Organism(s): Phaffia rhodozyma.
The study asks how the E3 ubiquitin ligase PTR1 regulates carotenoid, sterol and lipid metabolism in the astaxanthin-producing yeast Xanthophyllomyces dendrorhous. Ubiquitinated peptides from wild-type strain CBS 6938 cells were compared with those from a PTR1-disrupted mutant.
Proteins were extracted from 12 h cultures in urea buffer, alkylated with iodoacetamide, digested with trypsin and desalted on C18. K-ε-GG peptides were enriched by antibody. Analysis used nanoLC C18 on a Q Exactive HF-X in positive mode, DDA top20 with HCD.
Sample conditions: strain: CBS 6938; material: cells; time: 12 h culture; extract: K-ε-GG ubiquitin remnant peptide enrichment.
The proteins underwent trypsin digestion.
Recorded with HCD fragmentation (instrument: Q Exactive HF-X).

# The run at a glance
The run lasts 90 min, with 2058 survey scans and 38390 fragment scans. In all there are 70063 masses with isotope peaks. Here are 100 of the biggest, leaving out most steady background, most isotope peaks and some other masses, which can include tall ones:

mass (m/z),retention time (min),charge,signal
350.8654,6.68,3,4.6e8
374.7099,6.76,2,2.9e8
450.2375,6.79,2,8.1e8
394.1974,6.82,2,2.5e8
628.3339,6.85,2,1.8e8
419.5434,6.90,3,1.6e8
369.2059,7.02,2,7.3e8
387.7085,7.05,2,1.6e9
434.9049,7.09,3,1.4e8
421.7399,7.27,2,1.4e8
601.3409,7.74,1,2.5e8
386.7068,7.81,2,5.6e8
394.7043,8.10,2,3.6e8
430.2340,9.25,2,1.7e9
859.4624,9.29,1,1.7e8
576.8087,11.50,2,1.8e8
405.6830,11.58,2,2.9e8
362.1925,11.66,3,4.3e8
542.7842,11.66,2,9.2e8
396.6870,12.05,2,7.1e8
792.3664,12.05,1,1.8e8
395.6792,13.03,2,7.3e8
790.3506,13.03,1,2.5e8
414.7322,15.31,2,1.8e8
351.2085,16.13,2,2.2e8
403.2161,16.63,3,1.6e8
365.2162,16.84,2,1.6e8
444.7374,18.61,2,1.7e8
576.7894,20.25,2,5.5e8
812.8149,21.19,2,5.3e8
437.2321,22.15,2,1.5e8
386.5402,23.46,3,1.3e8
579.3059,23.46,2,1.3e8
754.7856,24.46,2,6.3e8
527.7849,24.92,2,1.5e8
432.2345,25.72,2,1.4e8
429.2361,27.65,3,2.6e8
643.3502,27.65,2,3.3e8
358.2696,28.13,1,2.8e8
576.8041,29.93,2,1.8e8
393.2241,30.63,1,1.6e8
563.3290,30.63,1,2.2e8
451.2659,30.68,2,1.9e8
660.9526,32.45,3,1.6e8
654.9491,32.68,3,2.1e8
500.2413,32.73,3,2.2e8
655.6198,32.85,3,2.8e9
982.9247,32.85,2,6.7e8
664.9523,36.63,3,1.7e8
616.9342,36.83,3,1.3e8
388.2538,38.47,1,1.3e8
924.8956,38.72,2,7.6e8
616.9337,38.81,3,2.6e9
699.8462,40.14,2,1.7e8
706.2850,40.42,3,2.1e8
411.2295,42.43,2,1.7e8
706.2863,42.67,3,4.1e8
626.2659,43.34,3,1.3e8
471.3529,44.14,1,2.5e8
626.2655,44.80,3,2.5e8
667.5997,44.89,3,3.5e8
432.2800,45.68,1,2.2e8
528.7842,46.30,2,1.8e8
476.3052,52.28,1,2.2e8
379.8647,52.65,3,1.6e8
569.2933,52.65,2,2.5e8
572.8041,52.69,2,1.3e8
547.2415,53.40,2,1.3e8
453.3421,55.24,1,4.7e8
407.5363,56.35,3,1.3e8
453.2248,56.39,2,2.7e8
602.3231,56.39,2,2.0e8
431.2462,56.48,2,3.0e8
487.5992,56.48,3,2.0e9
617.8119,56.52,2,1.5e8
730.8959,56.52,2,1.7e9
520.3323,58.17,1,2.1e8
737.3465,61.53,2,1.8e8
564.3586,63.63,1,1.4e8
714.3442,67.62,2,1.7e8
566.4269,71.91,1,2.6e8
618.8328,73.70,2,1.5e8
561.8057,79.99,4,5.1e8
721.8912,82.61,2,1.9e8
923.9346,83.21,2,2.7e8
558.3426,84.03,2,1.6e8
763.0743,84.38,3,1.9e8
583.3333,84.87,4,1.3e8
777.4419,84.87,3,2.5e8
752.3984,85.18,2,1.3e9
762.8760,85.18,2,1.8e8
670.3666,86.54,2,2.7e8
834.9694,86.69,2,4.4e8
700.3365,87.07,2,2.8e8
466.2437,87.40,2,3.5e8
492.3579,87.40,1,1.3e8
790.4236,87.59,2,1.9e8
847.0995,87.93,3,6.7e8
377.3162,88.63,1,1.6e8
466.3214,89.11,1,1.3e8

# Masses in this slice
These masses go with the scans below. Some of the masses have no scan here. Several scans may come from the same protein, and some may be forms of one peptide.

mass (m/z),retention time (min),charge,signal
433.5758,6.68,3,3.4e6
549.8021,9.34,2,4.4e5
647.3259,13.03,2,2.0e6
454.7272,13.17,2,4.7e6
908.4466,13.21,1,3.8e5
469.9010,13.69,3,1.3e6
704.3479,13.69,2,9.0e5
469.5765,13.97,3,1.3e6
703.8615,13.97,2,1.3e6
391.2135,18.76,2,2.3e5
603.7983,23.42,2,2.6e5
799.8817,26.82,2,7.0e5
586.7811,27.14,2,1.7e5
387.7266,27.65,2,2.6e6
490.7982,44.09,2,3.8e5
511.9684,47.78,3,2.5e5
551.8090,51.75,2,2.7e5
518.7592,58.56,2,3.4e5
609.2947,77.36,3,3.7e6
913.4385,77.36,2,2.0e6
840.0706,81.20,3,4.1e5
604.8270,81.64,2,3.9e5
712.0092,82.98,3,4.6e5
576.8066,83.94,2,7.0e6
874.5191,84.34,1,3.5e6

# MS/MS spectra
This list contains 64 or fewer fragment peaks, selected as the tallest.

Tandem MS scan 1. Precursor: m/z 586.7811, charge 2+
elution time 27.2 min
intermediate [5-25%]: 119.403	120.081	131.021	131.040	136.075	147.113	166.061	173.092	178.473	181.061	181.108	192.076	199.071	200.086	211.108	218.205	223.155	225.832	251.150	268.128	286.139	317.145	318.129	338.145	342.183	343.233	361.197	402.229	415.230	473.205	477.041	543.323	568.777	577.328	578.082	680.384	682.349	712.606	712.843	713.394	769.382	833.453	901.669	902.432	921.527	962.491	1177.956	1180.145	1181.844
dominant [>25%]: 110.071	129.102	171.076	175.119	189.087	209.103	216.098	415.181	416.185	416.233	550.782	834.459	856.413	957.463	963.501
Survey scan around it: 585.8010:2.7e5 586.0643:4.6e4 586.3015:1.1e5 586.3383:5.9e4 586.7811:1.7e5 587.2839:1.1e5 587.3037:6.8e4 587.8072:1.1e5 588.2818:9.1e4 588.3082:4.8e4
Top candidate: SQTSSSSFSVR (confidence 99%)
Interpreted peaks: F immonium 120.081 | y1 175.119 | b2-NH3 199.071 | b2 216.098 | b3 317.145 | y6 682.349 | y7 769.382 | y8 856.413 | y9 957.463

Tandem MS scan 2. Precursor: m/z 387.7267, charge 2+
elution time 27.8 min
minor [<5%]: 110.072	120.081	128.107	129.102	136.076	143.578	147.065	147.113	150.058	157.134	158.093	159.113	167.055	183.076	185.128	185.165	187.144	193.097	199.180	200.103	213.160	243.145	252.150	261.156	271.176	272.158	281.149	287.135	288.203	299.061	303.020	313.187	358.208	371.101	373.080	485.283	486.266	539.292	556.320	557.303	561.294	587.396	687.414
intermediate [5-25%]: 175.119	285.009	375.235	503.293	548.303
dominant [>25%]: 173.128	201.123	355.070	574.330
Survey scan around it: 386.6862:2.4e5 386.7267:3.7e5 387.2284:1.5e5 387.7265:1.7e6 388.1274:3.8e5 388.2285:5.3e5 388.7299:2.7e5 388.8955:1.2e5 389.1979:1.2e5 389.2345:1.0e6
Top candidate: SIAQSLR (confidence 70%) / SLAQSLR (confidence 25%)
Interpreted peaks under the best match: internal IA-CO 157.134 | y1-NH3 158.093 | a2 173.128 | y1 175.119 | internal IA 185.128 | internal AQ 200.103 | b2 201.123 | y4-H2O++ 243.145 | y4++ 252.150 | y2-NH3 271.176 | b3 272.158 | internal AQS 287.135 | y2 288.203 | internal IAQ 313.187 | y3-NH3 358.208 | y3 375.235 | y4-H2O 485.283 | y4-NH3 486.266 | y4 503.293 | y5-H2O 556.320 | y5-NH3 557.303 | y5 574.330 | y6 687.414

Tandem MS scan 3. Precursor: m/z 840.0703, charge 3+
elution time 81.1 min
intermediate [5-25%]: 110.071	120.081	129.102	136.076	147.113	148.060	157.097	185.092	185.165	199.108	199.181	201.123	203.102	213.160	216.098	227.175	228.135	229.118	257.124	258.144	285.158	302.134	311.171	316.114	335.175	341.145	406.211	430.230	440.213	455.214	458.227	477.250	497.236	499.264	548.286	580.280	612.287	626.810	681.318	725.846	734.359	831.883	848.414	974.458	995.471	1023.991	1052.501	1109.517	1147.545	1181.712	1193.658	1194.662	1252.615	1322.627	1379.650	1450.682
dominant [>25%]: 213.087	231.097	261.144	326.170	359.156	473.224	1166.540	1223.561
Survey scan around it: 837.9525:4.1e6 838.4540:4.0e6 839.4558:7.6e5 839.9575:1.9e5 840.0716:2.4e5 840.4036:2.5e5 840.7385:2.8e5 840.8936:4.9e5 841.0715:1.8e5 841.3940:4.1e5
Top candidate: GVQQDAYKQEK[+114.0429]EIDEAVPDLE (confidence 70%) / GVQQDAYK[+114.0429]QEKEIDEAVPDLE (confidence 20%)
Interpreted peaks under the best match: a2 129.102 | Y immonium 136.076 | y1 148.060 | b2 157.097 | y2 261.144 | b3 285.158 | internal DEA 316.114 | internal PDL 326.170 | y4-H2O 455.214 | y4 473.224 | b10 1147.545
Probably mixed in: TEAGVGGGGFNWAAAGMK (2+), giving y1 147.113 | b2 231.097 | b3 302.134 | y3 335.175 | b4 359.156 | y4 406.211 | b5 458.227 | y5 477.250 | y6 548.286 | y8 848.414 | y9 995.471 | y10 1052.501 | y11 1109.517 | y12 1166.540 | y13 1223.561 | y14 1322.627 | y15 1379.650 | y16 1450.682

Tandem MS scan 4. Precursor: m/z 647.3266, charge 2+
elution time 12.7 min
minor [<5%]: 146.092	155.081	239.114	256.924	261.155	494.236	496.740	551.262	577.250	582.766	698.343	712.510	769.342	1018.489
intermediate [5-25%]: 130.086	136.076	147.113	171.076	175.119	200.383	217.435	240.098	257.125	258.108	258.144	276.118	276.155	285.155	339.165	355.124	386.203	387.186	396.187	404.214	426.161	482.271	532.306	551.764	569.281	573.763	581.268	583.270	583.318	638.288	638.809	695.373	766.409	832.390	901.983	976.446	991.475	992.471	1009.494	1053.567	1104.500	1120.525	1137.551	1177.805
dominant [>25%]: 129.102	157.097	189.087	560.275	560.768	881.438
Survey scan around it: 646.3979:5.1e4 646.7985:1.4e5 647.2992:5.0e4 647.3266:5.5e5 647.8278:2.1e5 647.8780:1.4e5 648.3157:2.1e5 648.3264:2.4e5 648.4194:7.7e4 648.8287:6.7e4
Top candidate: GVQQDAYKQEK (confidence 99%)
Interpreted peaks: a2 129.102 | y1-NH3 130.086 | Y immonium 136.076 | y1 147.113 | b2 157.097 | internal QE-H2O 240.098 | internal QQ 257.125 | internal QE 258.108 | y2-H2O 258.144 | y2 276.155 | b3 285.155 | y3-H2O 386.203 | y3-NH3 387.186 | b4-NH3 396.187 | y3 404.214 | y8-NH3++ 496.740 | y4 532.306 | y9-H2O++ 560.275 | y9-NH3++ 560.768 | y9++ 569.281 | b6-H2O 581.268 | prec-NH3++ 638.809 | y5 695.373 | y6 766.409 | y7 881.438 | y8-H2O 991.475 | y8-NH3 992.471 | y8 1009.494 | b9 1018.489 | y9-NH3 1120.525 | y9 1137.551

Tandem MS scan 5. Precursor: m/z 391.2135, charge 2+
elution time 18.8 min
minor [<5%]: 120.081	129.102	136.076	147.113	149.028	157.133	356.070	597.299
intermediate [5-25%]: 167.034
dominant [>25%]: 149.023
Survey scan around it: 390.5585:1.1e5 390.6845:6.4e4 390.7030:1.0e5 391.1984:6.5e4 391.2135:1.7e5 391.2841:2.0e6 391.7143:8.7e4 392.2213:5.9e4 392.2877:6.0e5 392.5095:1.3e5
Top candidate: AIYTTGR (confidence 60%)
Interpreted peaks: Y immonium 136.076 | a2 157.133 | y5 597.299

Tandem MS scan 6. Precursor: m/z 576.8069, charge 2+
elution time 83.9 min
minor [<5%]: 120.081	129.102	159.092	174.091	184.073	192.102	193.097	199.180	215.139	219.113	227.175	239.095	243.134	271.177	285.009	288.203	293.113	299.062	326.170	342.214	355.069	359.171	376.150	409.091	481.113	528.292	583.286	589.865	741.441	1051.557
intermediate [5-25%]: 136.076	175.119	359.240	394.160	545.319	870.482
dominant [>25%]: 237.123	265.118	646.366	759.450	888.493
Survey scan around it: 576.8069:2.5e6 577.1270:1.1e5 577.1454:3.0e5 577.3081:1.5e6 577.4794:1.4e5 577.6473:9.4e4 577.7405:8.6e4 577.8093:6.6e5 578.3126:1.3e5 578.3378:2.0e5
Top candidate: TYELTWAIR (confidence 99%)
Interpreted peaks: Y immonium 136.076 | W immonium 159.092 | y1 175.119 | internal LT 215.139 | a2 237.123 | internal EL 243.134 | b2 265.118 | y2-NH3 271.177 | y2 288.203 | internal YE 293.113 | y3-NH3 342.214 | internal TWA 359.171 | y3 359.240 | b3-H2O 376.150 | b3 394.160 | y4-NH3 528.292 | y4 545.319 | y5 646.366 | y6-H2O 741.441 | y6 759.450 | y7-H2O 870.482 | y7 888.493 | y8 1051.557

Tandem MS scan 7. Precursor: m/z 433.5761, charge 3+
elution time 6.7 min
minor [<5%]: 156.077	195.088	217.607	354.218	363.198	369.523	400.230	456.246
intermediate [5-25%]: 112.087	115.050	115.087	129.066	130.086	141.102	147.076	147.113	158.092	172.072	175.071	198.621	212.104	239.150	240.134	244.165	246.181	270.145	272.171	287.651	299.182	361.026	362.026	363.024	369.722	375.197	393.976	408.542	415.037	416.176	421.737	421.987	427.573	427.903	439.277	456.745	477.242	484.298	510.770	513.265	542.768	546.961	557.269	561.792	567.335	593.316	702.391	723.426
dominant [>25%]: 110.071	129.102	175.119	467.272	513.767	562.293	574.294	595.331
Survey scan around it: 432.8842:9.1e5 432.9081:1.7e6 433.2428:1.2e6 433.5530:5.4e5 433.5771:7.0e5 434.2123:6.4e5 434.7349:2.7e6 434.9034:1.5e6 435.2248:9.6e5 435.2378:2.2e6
Top candidate: RAAPAQKPNSTR selected as M+2 (confidence 99%)
Interpreted peaks: R-NH3 immonium 112.087 | y1-NH3 158.092 | y1 175.119 | b4++ 198.621 | internal AAP 240.134 | y5++ 287.651 | b3 299.182 | y3 363.198 | a5 439.277 | b5 467.272 | y4 477.242 | y5-NH3 557.269 | y11-NH3++ 562.293 | a6 567.335 | y5 574.294 | b6 595.331 | y6 702.391 | b7 723.426

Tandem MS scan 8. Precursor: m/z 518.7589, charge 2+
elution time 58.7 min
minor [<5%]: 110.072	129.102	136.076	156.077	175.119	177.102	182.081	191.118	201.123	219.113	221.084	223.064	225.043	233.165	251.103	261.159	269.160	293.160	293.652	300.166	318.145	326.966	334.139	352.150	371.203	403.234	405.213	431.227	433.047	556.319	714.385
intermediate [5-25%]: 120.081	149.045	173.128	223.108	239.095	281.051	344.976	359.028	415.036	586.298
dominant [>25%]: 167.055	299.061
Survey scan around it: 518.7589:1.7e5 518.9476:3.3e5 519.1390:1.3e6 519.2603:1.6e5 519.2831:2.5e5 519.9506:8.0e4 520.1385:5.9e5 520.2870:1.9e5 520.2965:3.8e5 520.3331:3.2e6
Top candidate: SYTVPGYLH (confidence 70%)
Interpreted peaks: H immonium 110.072 | Y immonium 136.076 | y1 156.077 | a2 223.108 | b2 251.103 | y2 269.160 | y5++ 293.652 | b3-H2O 334.139 | b3 352.150 | y5 586.298

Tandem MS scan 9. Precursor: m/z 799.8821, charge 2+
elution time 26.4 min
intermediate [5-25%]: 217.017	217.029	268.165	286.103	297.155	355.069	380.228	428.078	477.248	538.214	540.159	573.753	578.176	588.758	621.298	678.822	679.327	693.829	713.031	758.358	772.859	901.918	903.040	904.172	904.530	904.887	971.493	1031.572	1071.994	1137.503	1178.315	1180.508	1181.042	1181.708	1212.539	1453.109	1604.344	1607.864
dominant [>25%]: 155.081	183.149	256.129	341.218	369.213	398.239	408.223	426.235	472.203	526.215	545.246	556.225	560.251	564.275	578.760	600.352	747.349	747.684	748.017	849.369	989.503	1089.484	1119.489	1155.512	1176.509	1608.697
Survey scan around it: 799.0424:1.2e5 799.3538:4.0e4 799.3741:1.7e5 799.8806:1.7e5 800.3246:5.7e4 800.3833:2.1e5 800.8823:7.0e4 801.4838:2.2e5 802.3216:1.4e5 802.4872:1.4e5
Top candidate: no confident match

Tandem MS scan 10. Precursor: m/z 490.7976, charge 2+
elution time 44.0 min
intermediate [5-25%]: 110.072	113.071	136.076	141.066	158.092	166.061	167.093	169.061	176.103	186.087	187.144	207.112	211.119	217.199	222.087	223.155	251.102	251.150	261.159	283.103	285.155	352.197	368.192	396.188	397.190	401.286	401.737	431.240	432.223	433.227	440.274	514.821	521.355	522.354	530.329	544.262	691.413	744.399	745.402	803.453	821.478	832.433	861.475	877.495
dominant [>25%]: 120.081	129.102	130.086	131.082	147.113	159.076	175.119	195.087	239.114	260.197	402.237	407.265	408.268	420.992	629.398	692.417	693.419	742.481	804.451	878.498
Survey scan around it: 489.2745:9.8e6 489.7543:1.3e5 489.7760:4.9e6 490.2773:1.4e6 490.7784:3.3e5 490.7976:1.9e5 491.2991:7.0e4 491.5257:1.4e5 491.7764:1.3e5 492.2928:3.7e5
Top candidate: THIVELIR (confidence 99%)
Interpreted peaks: H immonium 110.072 | y1-NH3 158.092 | y1 175.119 | a2 211.119 | b2 239.114 | b3 352.197 | y3 401.286 | y7++ 440.274 | y4 530.329 | y5 629.398 | y6 742.481

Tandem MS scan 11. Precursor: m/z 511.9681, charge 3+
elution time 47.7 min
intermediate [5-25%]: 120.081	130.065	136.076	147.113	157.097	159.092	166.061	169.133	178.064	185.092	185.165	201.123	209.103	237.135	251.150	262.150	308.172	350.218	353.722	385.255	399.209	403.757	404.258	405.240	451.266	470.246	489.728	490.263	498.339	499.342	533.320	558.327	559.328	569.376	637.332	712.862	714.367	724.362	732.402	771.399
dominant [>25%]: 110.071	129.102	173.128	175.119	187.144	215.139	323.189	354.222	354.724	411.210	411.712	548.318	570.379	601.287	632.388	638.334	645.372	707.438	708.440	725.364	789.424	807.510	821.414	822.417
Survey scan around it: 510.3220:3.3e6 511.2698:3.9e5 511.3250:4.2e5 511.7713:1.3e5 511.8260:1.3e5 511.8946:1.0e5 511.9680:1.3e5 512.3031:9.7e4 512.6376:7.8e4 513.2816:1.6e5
Top candidate: KPHAVVIGSPPLYR (confidence 99%)
Interpreted peaks: H immonium 110.071 | Y immonium 136.076 | y1 175.119 | internal HAV 308.172 | y5++ 323.189 | y3 451.266 | b5 533.320 | y4 548.318 | b6 632.388 | y5 645.372 | y6 732.402 | y7 789.424
Probably mixed in: TVPSFVESR (2+), giving b2 201.123 | y2 262.150 | y4 490.263 | y5 637.332 | y6 724.362 | y7 821.414

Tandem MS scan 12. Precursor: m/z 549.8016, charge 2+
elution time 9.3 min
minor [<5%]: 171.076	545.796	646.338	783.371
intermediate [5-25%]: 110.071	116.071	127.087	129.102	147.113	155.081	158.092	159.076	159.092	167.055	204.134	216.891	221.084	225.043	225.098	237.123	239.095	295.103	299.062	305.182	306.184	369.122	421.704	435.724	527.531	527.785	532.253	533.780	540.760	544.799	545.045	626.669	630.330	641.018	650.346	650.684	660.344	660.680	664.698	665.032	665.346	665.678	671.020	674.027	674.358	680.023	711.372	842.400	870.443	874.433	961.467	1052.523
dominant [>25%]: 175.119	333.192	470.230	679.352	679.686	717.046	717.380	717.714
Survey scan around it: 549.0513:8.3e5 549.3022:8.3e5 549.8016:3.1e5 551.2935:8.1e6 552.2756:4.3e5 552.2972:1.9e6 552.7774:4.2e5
Top candidate: not identified

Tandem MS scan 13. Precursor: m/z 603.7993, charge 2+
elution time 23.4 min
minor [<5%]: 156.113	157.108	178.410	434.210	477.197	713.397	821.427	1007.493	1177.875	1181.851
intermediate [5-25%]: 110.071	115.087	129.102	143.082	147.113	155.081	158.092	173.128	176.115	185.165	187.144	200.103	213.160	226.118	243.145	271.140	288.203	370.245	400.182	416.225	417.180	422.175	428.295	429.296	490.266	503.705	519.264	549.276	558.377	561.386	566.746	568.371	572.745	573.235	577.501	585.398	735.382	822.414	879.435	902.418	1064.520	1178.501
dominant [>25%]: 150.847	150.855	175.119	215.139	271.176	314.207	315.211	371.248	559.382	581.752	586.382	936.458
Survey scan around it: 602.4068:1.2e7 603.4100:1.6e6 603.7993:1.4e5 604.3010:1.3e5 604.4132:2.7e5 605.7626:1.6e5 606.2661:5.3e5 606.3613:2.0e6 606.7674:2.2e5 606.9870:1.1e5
Top candidate: AAGAGGSSQTMLR (confidence 99%)
Interpreted peaks: a2 115.087 | b2 143.082 | y1-H2O 157.108 | y1-NH3 158.092 | y1 175.119 | b3 200.103 | a4 243.145 | b4 271.140 | y2-NH3 271.176 | y2 288.203 | y6 735.382 | y7 822.414 | y8 879.435 | y9 936.458 | y10 1007.493 | y11 1064.520

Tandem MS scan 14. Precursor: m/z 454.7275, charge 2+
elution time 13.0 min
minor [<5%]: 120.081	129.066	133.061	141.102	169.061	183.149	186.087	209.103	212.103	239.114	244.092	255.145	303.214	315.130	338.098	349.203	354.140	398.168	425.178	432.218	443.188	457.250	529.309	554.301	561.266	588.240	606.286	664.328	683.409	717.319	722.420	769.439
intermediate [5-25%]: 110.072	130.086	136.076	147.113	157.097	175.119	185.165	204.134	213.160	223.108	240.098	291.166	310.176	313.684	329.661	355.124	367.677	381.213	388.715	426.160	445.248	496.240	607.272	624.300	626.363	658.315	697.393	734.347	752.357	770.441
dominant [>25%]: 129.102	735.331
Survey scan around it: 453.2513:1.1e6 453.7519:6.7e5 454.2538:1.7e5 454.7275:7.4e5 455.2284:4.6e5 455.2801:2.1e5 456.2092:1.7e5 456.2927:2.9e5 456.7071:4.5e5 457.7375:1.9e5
Compared with scan 4, this peptide measures about 385.20 Da lighter. The peaks in common include that scan's b2 and y1. Shifted by that mass: scan 4's y5 to 310.176 (y2 here), y6 to 381.213 (y3 here), y7 to 496.240 (y4 here), y8 to 624.300 (y5 here), y9 to 752.357 (y6 here).
Top candidate: GVQQDAYK (confidence 99%)
Interpreted peaks: a2 129.102 | y1-NH3 130.086 | Y immonium 136.076 | y1 147.113 | b2 157.097 | internal QD 244.092 | y2 310.176 | internal QDA 315.130 | y6-H2O++ 367.677 | y3 381.213 | internal QQDA 443.188 | y4 496.240 | y5-H2O 606.286 | y5-NH3 607.272 | y5 624.300 | y6-H2O 734.347 | y6-NH3 735.331 | y6 752.357

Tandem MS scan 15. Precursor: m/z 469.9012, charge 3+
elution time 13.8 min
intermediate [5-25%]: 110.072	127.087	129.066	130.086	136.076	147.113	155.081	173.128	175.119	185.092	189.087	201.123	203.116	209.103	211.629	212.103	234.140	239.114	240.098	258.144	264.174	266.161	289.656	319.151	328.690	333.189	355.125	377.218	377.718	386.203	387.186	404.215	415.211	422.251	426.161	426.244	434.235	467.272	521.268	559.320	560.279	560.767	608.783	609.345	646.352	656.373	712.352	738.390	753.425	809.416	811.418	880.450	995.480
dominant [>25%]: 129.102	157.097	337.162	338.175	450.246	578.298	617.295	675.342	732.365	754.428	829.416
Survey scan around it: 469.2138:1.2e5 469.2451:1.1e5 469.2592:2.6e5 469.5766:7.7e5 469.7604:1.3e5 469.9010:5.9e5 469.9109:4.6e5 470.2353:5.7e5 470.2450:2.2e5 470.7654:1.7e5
Relative to scan 4, the neutral mass is about 114.04 Da heavier. The peaks in common include that scan's b2, y1 and y3. Shifted by that mass: that scan's y4 to 646.352, y5 to 809.416, y6 to 880.450, y7 to 995.480.
Top candidate: GVQQDAYK[+114.0429]QEK (confidence 99%)
Interpreted peaks: a2 129.102 | y1-NH3 130.086 | Y immonium 136.076 | y1 147.113 | b2 157.097 | y2-H2O 258.144 | y3-H2O 386.203 | y3-NH3 387.186 | y3 404.215 | y9-H2O++ 617.295 | y4 646.352 | y5 809.416 | y6 880.450 | y7 995.480

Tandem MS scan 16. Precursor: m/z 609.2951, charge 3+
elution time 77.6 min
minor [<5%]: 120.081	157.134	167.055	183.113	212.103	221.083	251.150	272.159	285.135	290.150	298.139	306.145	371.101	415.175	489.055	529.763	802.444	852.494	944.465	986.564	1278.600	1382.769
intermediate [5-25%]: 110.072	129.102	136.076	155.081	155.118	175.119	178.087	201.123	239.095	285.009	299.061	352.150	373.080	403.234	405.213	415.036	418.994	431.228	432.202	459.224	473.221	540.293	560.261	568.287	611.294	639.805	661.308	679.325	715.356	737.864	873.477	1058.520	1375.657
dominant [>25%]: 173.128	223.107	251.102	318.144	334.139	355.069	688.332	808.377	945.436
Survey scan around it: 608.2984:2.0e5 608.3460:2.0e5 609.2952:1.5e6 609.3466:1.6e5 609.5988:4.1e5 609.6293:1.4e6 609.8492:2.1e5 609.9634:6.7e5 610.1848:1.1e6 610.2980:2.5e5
Top candidate: SYTVPGYLHFTQPC[+57.0215]R (confidence 99%)
Interpreted peaks: H immonium 110.072 | F immonium 120.081 | Y immonium 136.076 | internal PG 155.081 | internal TV-CO 173.128 | y1 175.119 | internal TV-H2O 183.113 | internal TV 201.123 | a2 223.107 | b2 251.102 | internal LH 251.150 | internal HF 285.135 | internal PGY 318.144 | b3-H2O 334.139 | b3 352.150 | y3-NH3 415.175 | internal PGYL 431.228 | y3 432.202 | y7++ 473.221 | y8++ 529.763 | y4 560.261 | internal PGYLH 568.287 | y9++ 611.294 | y10++ 639.805 | y5 661.308 | y11-H2O++ 679.325 | y11++ 688.332 | internal PGYLHF 715.356 | y12++ 737.864 | y6 808.377 | y7 945.436 | y8 1058.520 | y10 1278.600 | y11 1375.657

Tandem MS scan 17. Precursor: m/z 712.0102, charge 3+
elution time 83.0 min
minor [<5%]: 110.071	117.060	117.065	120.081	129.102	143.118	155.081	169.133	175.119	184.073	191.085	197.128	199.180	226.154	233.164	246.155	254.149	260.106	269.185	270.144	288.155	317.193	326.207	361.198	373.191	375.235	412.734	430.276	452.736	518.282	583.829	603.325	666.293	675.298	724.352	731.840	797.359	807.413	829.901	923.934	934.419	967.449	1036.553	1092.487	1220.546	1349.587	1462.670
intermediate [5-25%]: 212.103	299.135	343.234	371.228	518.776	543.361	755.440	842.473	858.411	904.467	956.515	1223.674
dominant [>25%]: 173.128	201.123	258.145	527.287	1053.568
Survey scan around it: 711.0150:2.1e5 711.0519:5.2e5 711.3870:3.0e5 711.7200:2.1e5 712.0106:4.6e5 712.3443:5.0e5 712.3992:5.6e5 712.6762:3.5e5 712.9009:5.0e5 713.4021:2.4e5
Top candidate: SISMGPVIEQGTHFC[+57.0215]DLSR (confidence 99%)
Interpreted peaks: H immonium 110.071 | F immonium 120.081 | a2 173.128 | y1 175.119 | b2 201.123 | internal GPV 254.149 | b3-H2O 270.144 | b3 288.155 | y3 375.235 | y11-H2O++ 666.293 | y11++ 675.298 | y12++ 731.840 | y6 797.359 | y14++ 829.901 | y15++ 858.411 | y16++ 923.934 | y7 934.419 | y17++ 967.449 | y9 1092.487 | y10 1220.546 | y11 1349.587 | y12 1462.670

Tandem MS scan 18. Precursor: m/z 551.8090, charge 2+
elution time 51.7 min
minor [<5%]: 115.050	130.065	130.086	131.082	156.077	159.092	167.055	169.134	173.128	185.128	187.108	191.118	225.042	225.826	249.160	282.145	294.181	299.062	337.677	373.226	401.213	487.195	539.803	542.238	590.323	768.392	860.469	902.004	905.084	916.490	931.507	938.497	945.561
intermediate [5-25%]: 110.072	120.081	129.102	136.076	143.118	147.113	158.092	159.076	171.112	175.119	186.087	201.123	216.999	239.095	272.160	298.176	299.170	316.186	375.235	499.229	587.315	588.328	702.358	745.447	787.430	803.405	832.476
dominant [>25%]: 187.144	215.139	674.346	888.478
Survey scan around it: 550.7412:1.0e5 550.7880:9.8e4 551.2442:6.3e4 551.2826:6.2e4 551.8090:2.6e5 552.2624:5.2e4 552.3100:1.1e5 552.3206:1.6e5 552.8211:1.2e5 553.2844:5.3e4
Top candidate: TITLSPDTVR (confidence 99%)
Interpreted peaks: y1-NH3 158.092 | internal LS-CO 173.128 | y1 175.119 | a2 187.144 | internal LS 201.123 | b2 215.139 | b3-H2O 298.176 | b3 316.186 | y6++ 337.677 | y3 375.235 | y5 587.315 | y6 674.346 | y7 787.430 | y8 888.478

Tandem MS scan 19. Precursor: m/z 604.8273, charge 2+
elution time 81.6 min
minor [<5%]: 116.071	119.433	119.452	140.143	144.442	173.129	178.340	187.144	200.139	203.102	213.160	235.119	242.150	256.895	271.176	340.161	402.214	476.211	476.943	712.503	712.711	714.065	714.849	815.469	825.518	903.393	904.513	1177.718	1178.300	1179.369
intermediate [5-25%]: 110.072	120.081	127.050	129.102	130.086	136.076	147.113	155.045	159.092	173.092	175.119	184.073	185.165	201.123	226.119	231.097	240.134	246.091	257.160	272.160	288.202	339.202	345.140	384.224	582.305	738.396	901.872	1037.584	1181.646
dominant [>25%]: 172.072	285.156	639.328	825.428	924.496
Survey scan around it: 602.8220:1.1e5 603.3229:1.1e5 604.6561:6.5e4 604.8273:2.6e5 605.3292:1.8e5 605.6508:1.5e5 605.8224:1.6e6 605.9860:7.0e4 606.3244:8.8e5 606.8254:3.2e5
Top candidate: GNIVSVGYMLR (confidence 99%)
Interpreted peaks: Y immonium 136.076 | b2-NH3 155.045 | b2 172.072 | y1 175.119 | internal IV-CO 185.165 | internal IV 213.160 | a3 257.160 | y2-NH3 271.176 | b3 285.156 | y2 288.202 | b4 384.224 | y3-NH3 402.214 | y4 582.305 | y5 639.328 | y6 738.396 | y7 825.428 | y8 924.496 | y9 1037.584

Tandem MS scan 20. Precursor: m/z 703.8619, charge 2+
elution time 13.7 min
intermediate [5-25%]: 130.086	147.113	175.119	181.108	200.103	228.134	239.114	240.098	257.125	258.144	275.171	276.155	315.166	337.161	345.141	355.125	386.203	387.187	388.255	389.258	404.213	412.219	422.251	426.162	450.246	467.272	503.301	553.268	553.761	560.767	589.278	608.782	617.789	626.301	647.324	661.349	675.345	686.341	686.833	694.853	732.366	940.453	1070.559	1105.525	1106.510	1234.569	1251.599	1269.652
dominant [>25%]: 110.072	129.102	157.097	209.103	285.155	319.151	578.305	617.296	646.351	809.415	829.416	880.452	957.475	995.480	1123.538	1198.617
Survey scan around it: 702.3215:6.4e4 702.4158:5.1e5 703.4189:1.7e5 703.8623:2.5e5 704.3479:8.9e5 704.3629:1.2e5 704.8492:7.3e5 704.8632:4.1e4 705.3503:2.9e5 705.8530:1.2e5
Top candidate: HAQIQPGPGSTSAR (confidence 99%)
Interpreted peaks: H immonium 110.072 | y1 175.119 | a2 181.108 | b2 209.103 | b3-H2O 319.151 | b3 337.161 | a4 422.251 | b4 450.246 | b5 578.305 | prec-H2O++ 694.853 | y10-NH3 940.453 | y10 957.475 | y11 1070.559 | y12 1198.617 | y13 1269.652

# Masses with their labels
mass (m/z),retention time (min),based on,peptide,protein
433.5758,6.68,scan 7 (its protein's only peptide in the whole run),RAAPAQKPNSTR selected as M+2,Protein transport protein Sec61 subunit beta (A0A0F7SPM2) (rests on one peptide)
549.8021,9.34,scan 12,not assigned,-
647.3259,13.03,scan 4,GVQQDAYKQEK,Uncharacterized protein (A0A0F7SV79)
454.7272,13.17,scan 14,GVQQDAYK,Uncharacterized protein (A0A0F7SV79)
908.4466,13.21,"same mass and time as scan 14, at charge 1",GVQQDAYK,Uncharacterized protein (A0A0F7SV79)
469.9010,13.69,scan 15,GVQQDAYK[+114.0429]QEK,Uncharacterized protein (A0A0F7SV79)
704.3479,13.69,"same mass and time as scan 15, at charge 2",GVQQDAYK[+114.0429]QEK,Uncharacterized protein (A0A0F7SV79)
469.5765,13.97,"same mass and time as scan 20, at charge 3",HAQIQPGPGSTSAR,Large ribosomal subunit protein mL43 (A0A0F7SJ17)
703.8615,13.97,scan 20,HAQIQPGPGSTSAR,Large ribosomal subunit protein mL43 (A0A0F7SJ17)
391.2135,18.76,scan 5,AIYTTGR (uncertain),"Large ribosomal subunit protein mL43 (A0A0F7SJ17), if the peptide is right"
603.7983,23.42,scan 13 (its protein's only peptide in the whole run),AAGAGGSSQTMLR,Protein transport protein Sec61 subunit beta (A0A0F7SPM2) (rests on one peptide)
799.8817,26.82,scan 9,not assigned,-
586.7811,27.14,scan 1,SQTSSSSFSVR,polynucleotide adenylyltransferase (A0A0F7SVF5)
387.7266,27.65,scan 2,SIAQSLR (I or L uncertain),Nad binding dehydrogenase (A0A0F7SR85)
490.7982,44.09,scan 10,THIVELIR,polynucleotide adenylyltransferase (A0A0F7SVF5)
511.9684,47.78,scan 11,KPHAVVIGSPPLYR,Nad binding dehydrogenase (A0A0F7SR85)
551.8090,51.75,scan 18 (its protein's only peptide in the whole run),TITLSPDTVR,Chloramphenicol acetyltransferase-like domain (A0A0F7SEV7) (rests on one peptide)
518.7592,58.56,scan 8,SYTVPGYLH (uncertain),"Large ribosomal subunit protein mL43 (A0A0F7SJ17), if the peptide is right"
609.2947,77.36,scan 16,SYTVPGYLHFTQPC[+57.0215]R,Large ribosomal subunit protein mL43 (A0A0F7SJ17)
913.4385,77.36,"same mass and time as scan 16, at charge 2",SYTVPGYLHFTQPC[+57.0215]R,Large ribosomal subunit protein mL43 (A0A0F7SJ17)
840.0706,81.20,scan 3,GVQQDAYKQEK[+114.0429]EIDEAVPDLE (site uncertain),Uncharacterized protein (A0A0F7SV79)
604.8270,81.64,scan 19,GNIVSVGYMLR,Nad binding dehydrogenase (A0A0F7SR85)
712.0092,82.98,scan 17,SISMGPVIEQGTHFC[+57.0215]DLSR,Nad binding dehydrogenase (A0A0F7SR85)
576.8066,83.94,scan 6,TYELTWAIR,Nad binding dehydrogenase (A0A0F7SR85)
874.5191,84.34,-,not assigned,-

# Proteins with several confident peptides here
- Scans 1 and 10: 2 peptides of polynucleotide adenylyltransferase (A0A0F7SVF5, Phaffia rhodozyma). These scans cover residues 129-136 and 473-483 of its 705 residues.
- Scans 2, 6, 11, 17 and 19: 5 peptides of Nad binding dehydrogenase (A0A0F7SR85, Phaffia rhodozyma). These scans cover residues 28-34, 179-192, 244-254, 296-314 and 458-466 of its 491 residues.
- Scans 3, 4, 14 and 15: 3 peptides of Uncharacterized protein (A0A0F7SV79, Phaffia rhodozyma). These scans cover residues 110-130 of its 130 residues.
- Scans 7 and 13: 2 peptides of Protein transport protein Sec61 subunit beta (A0A0F7SPM2, Phaffia rhodozyma). These scans cover residues 32-56 of its 99 residues.
- Scans 16 and 20: 2 peptides of Large ribosomal subunit protein mL43 (A0A0F7SJ17, Phaffia rhodozyma). These scans cover residues 27-41 and 132-145 of its 159 residues. Scans 5 and 8 may belong here too.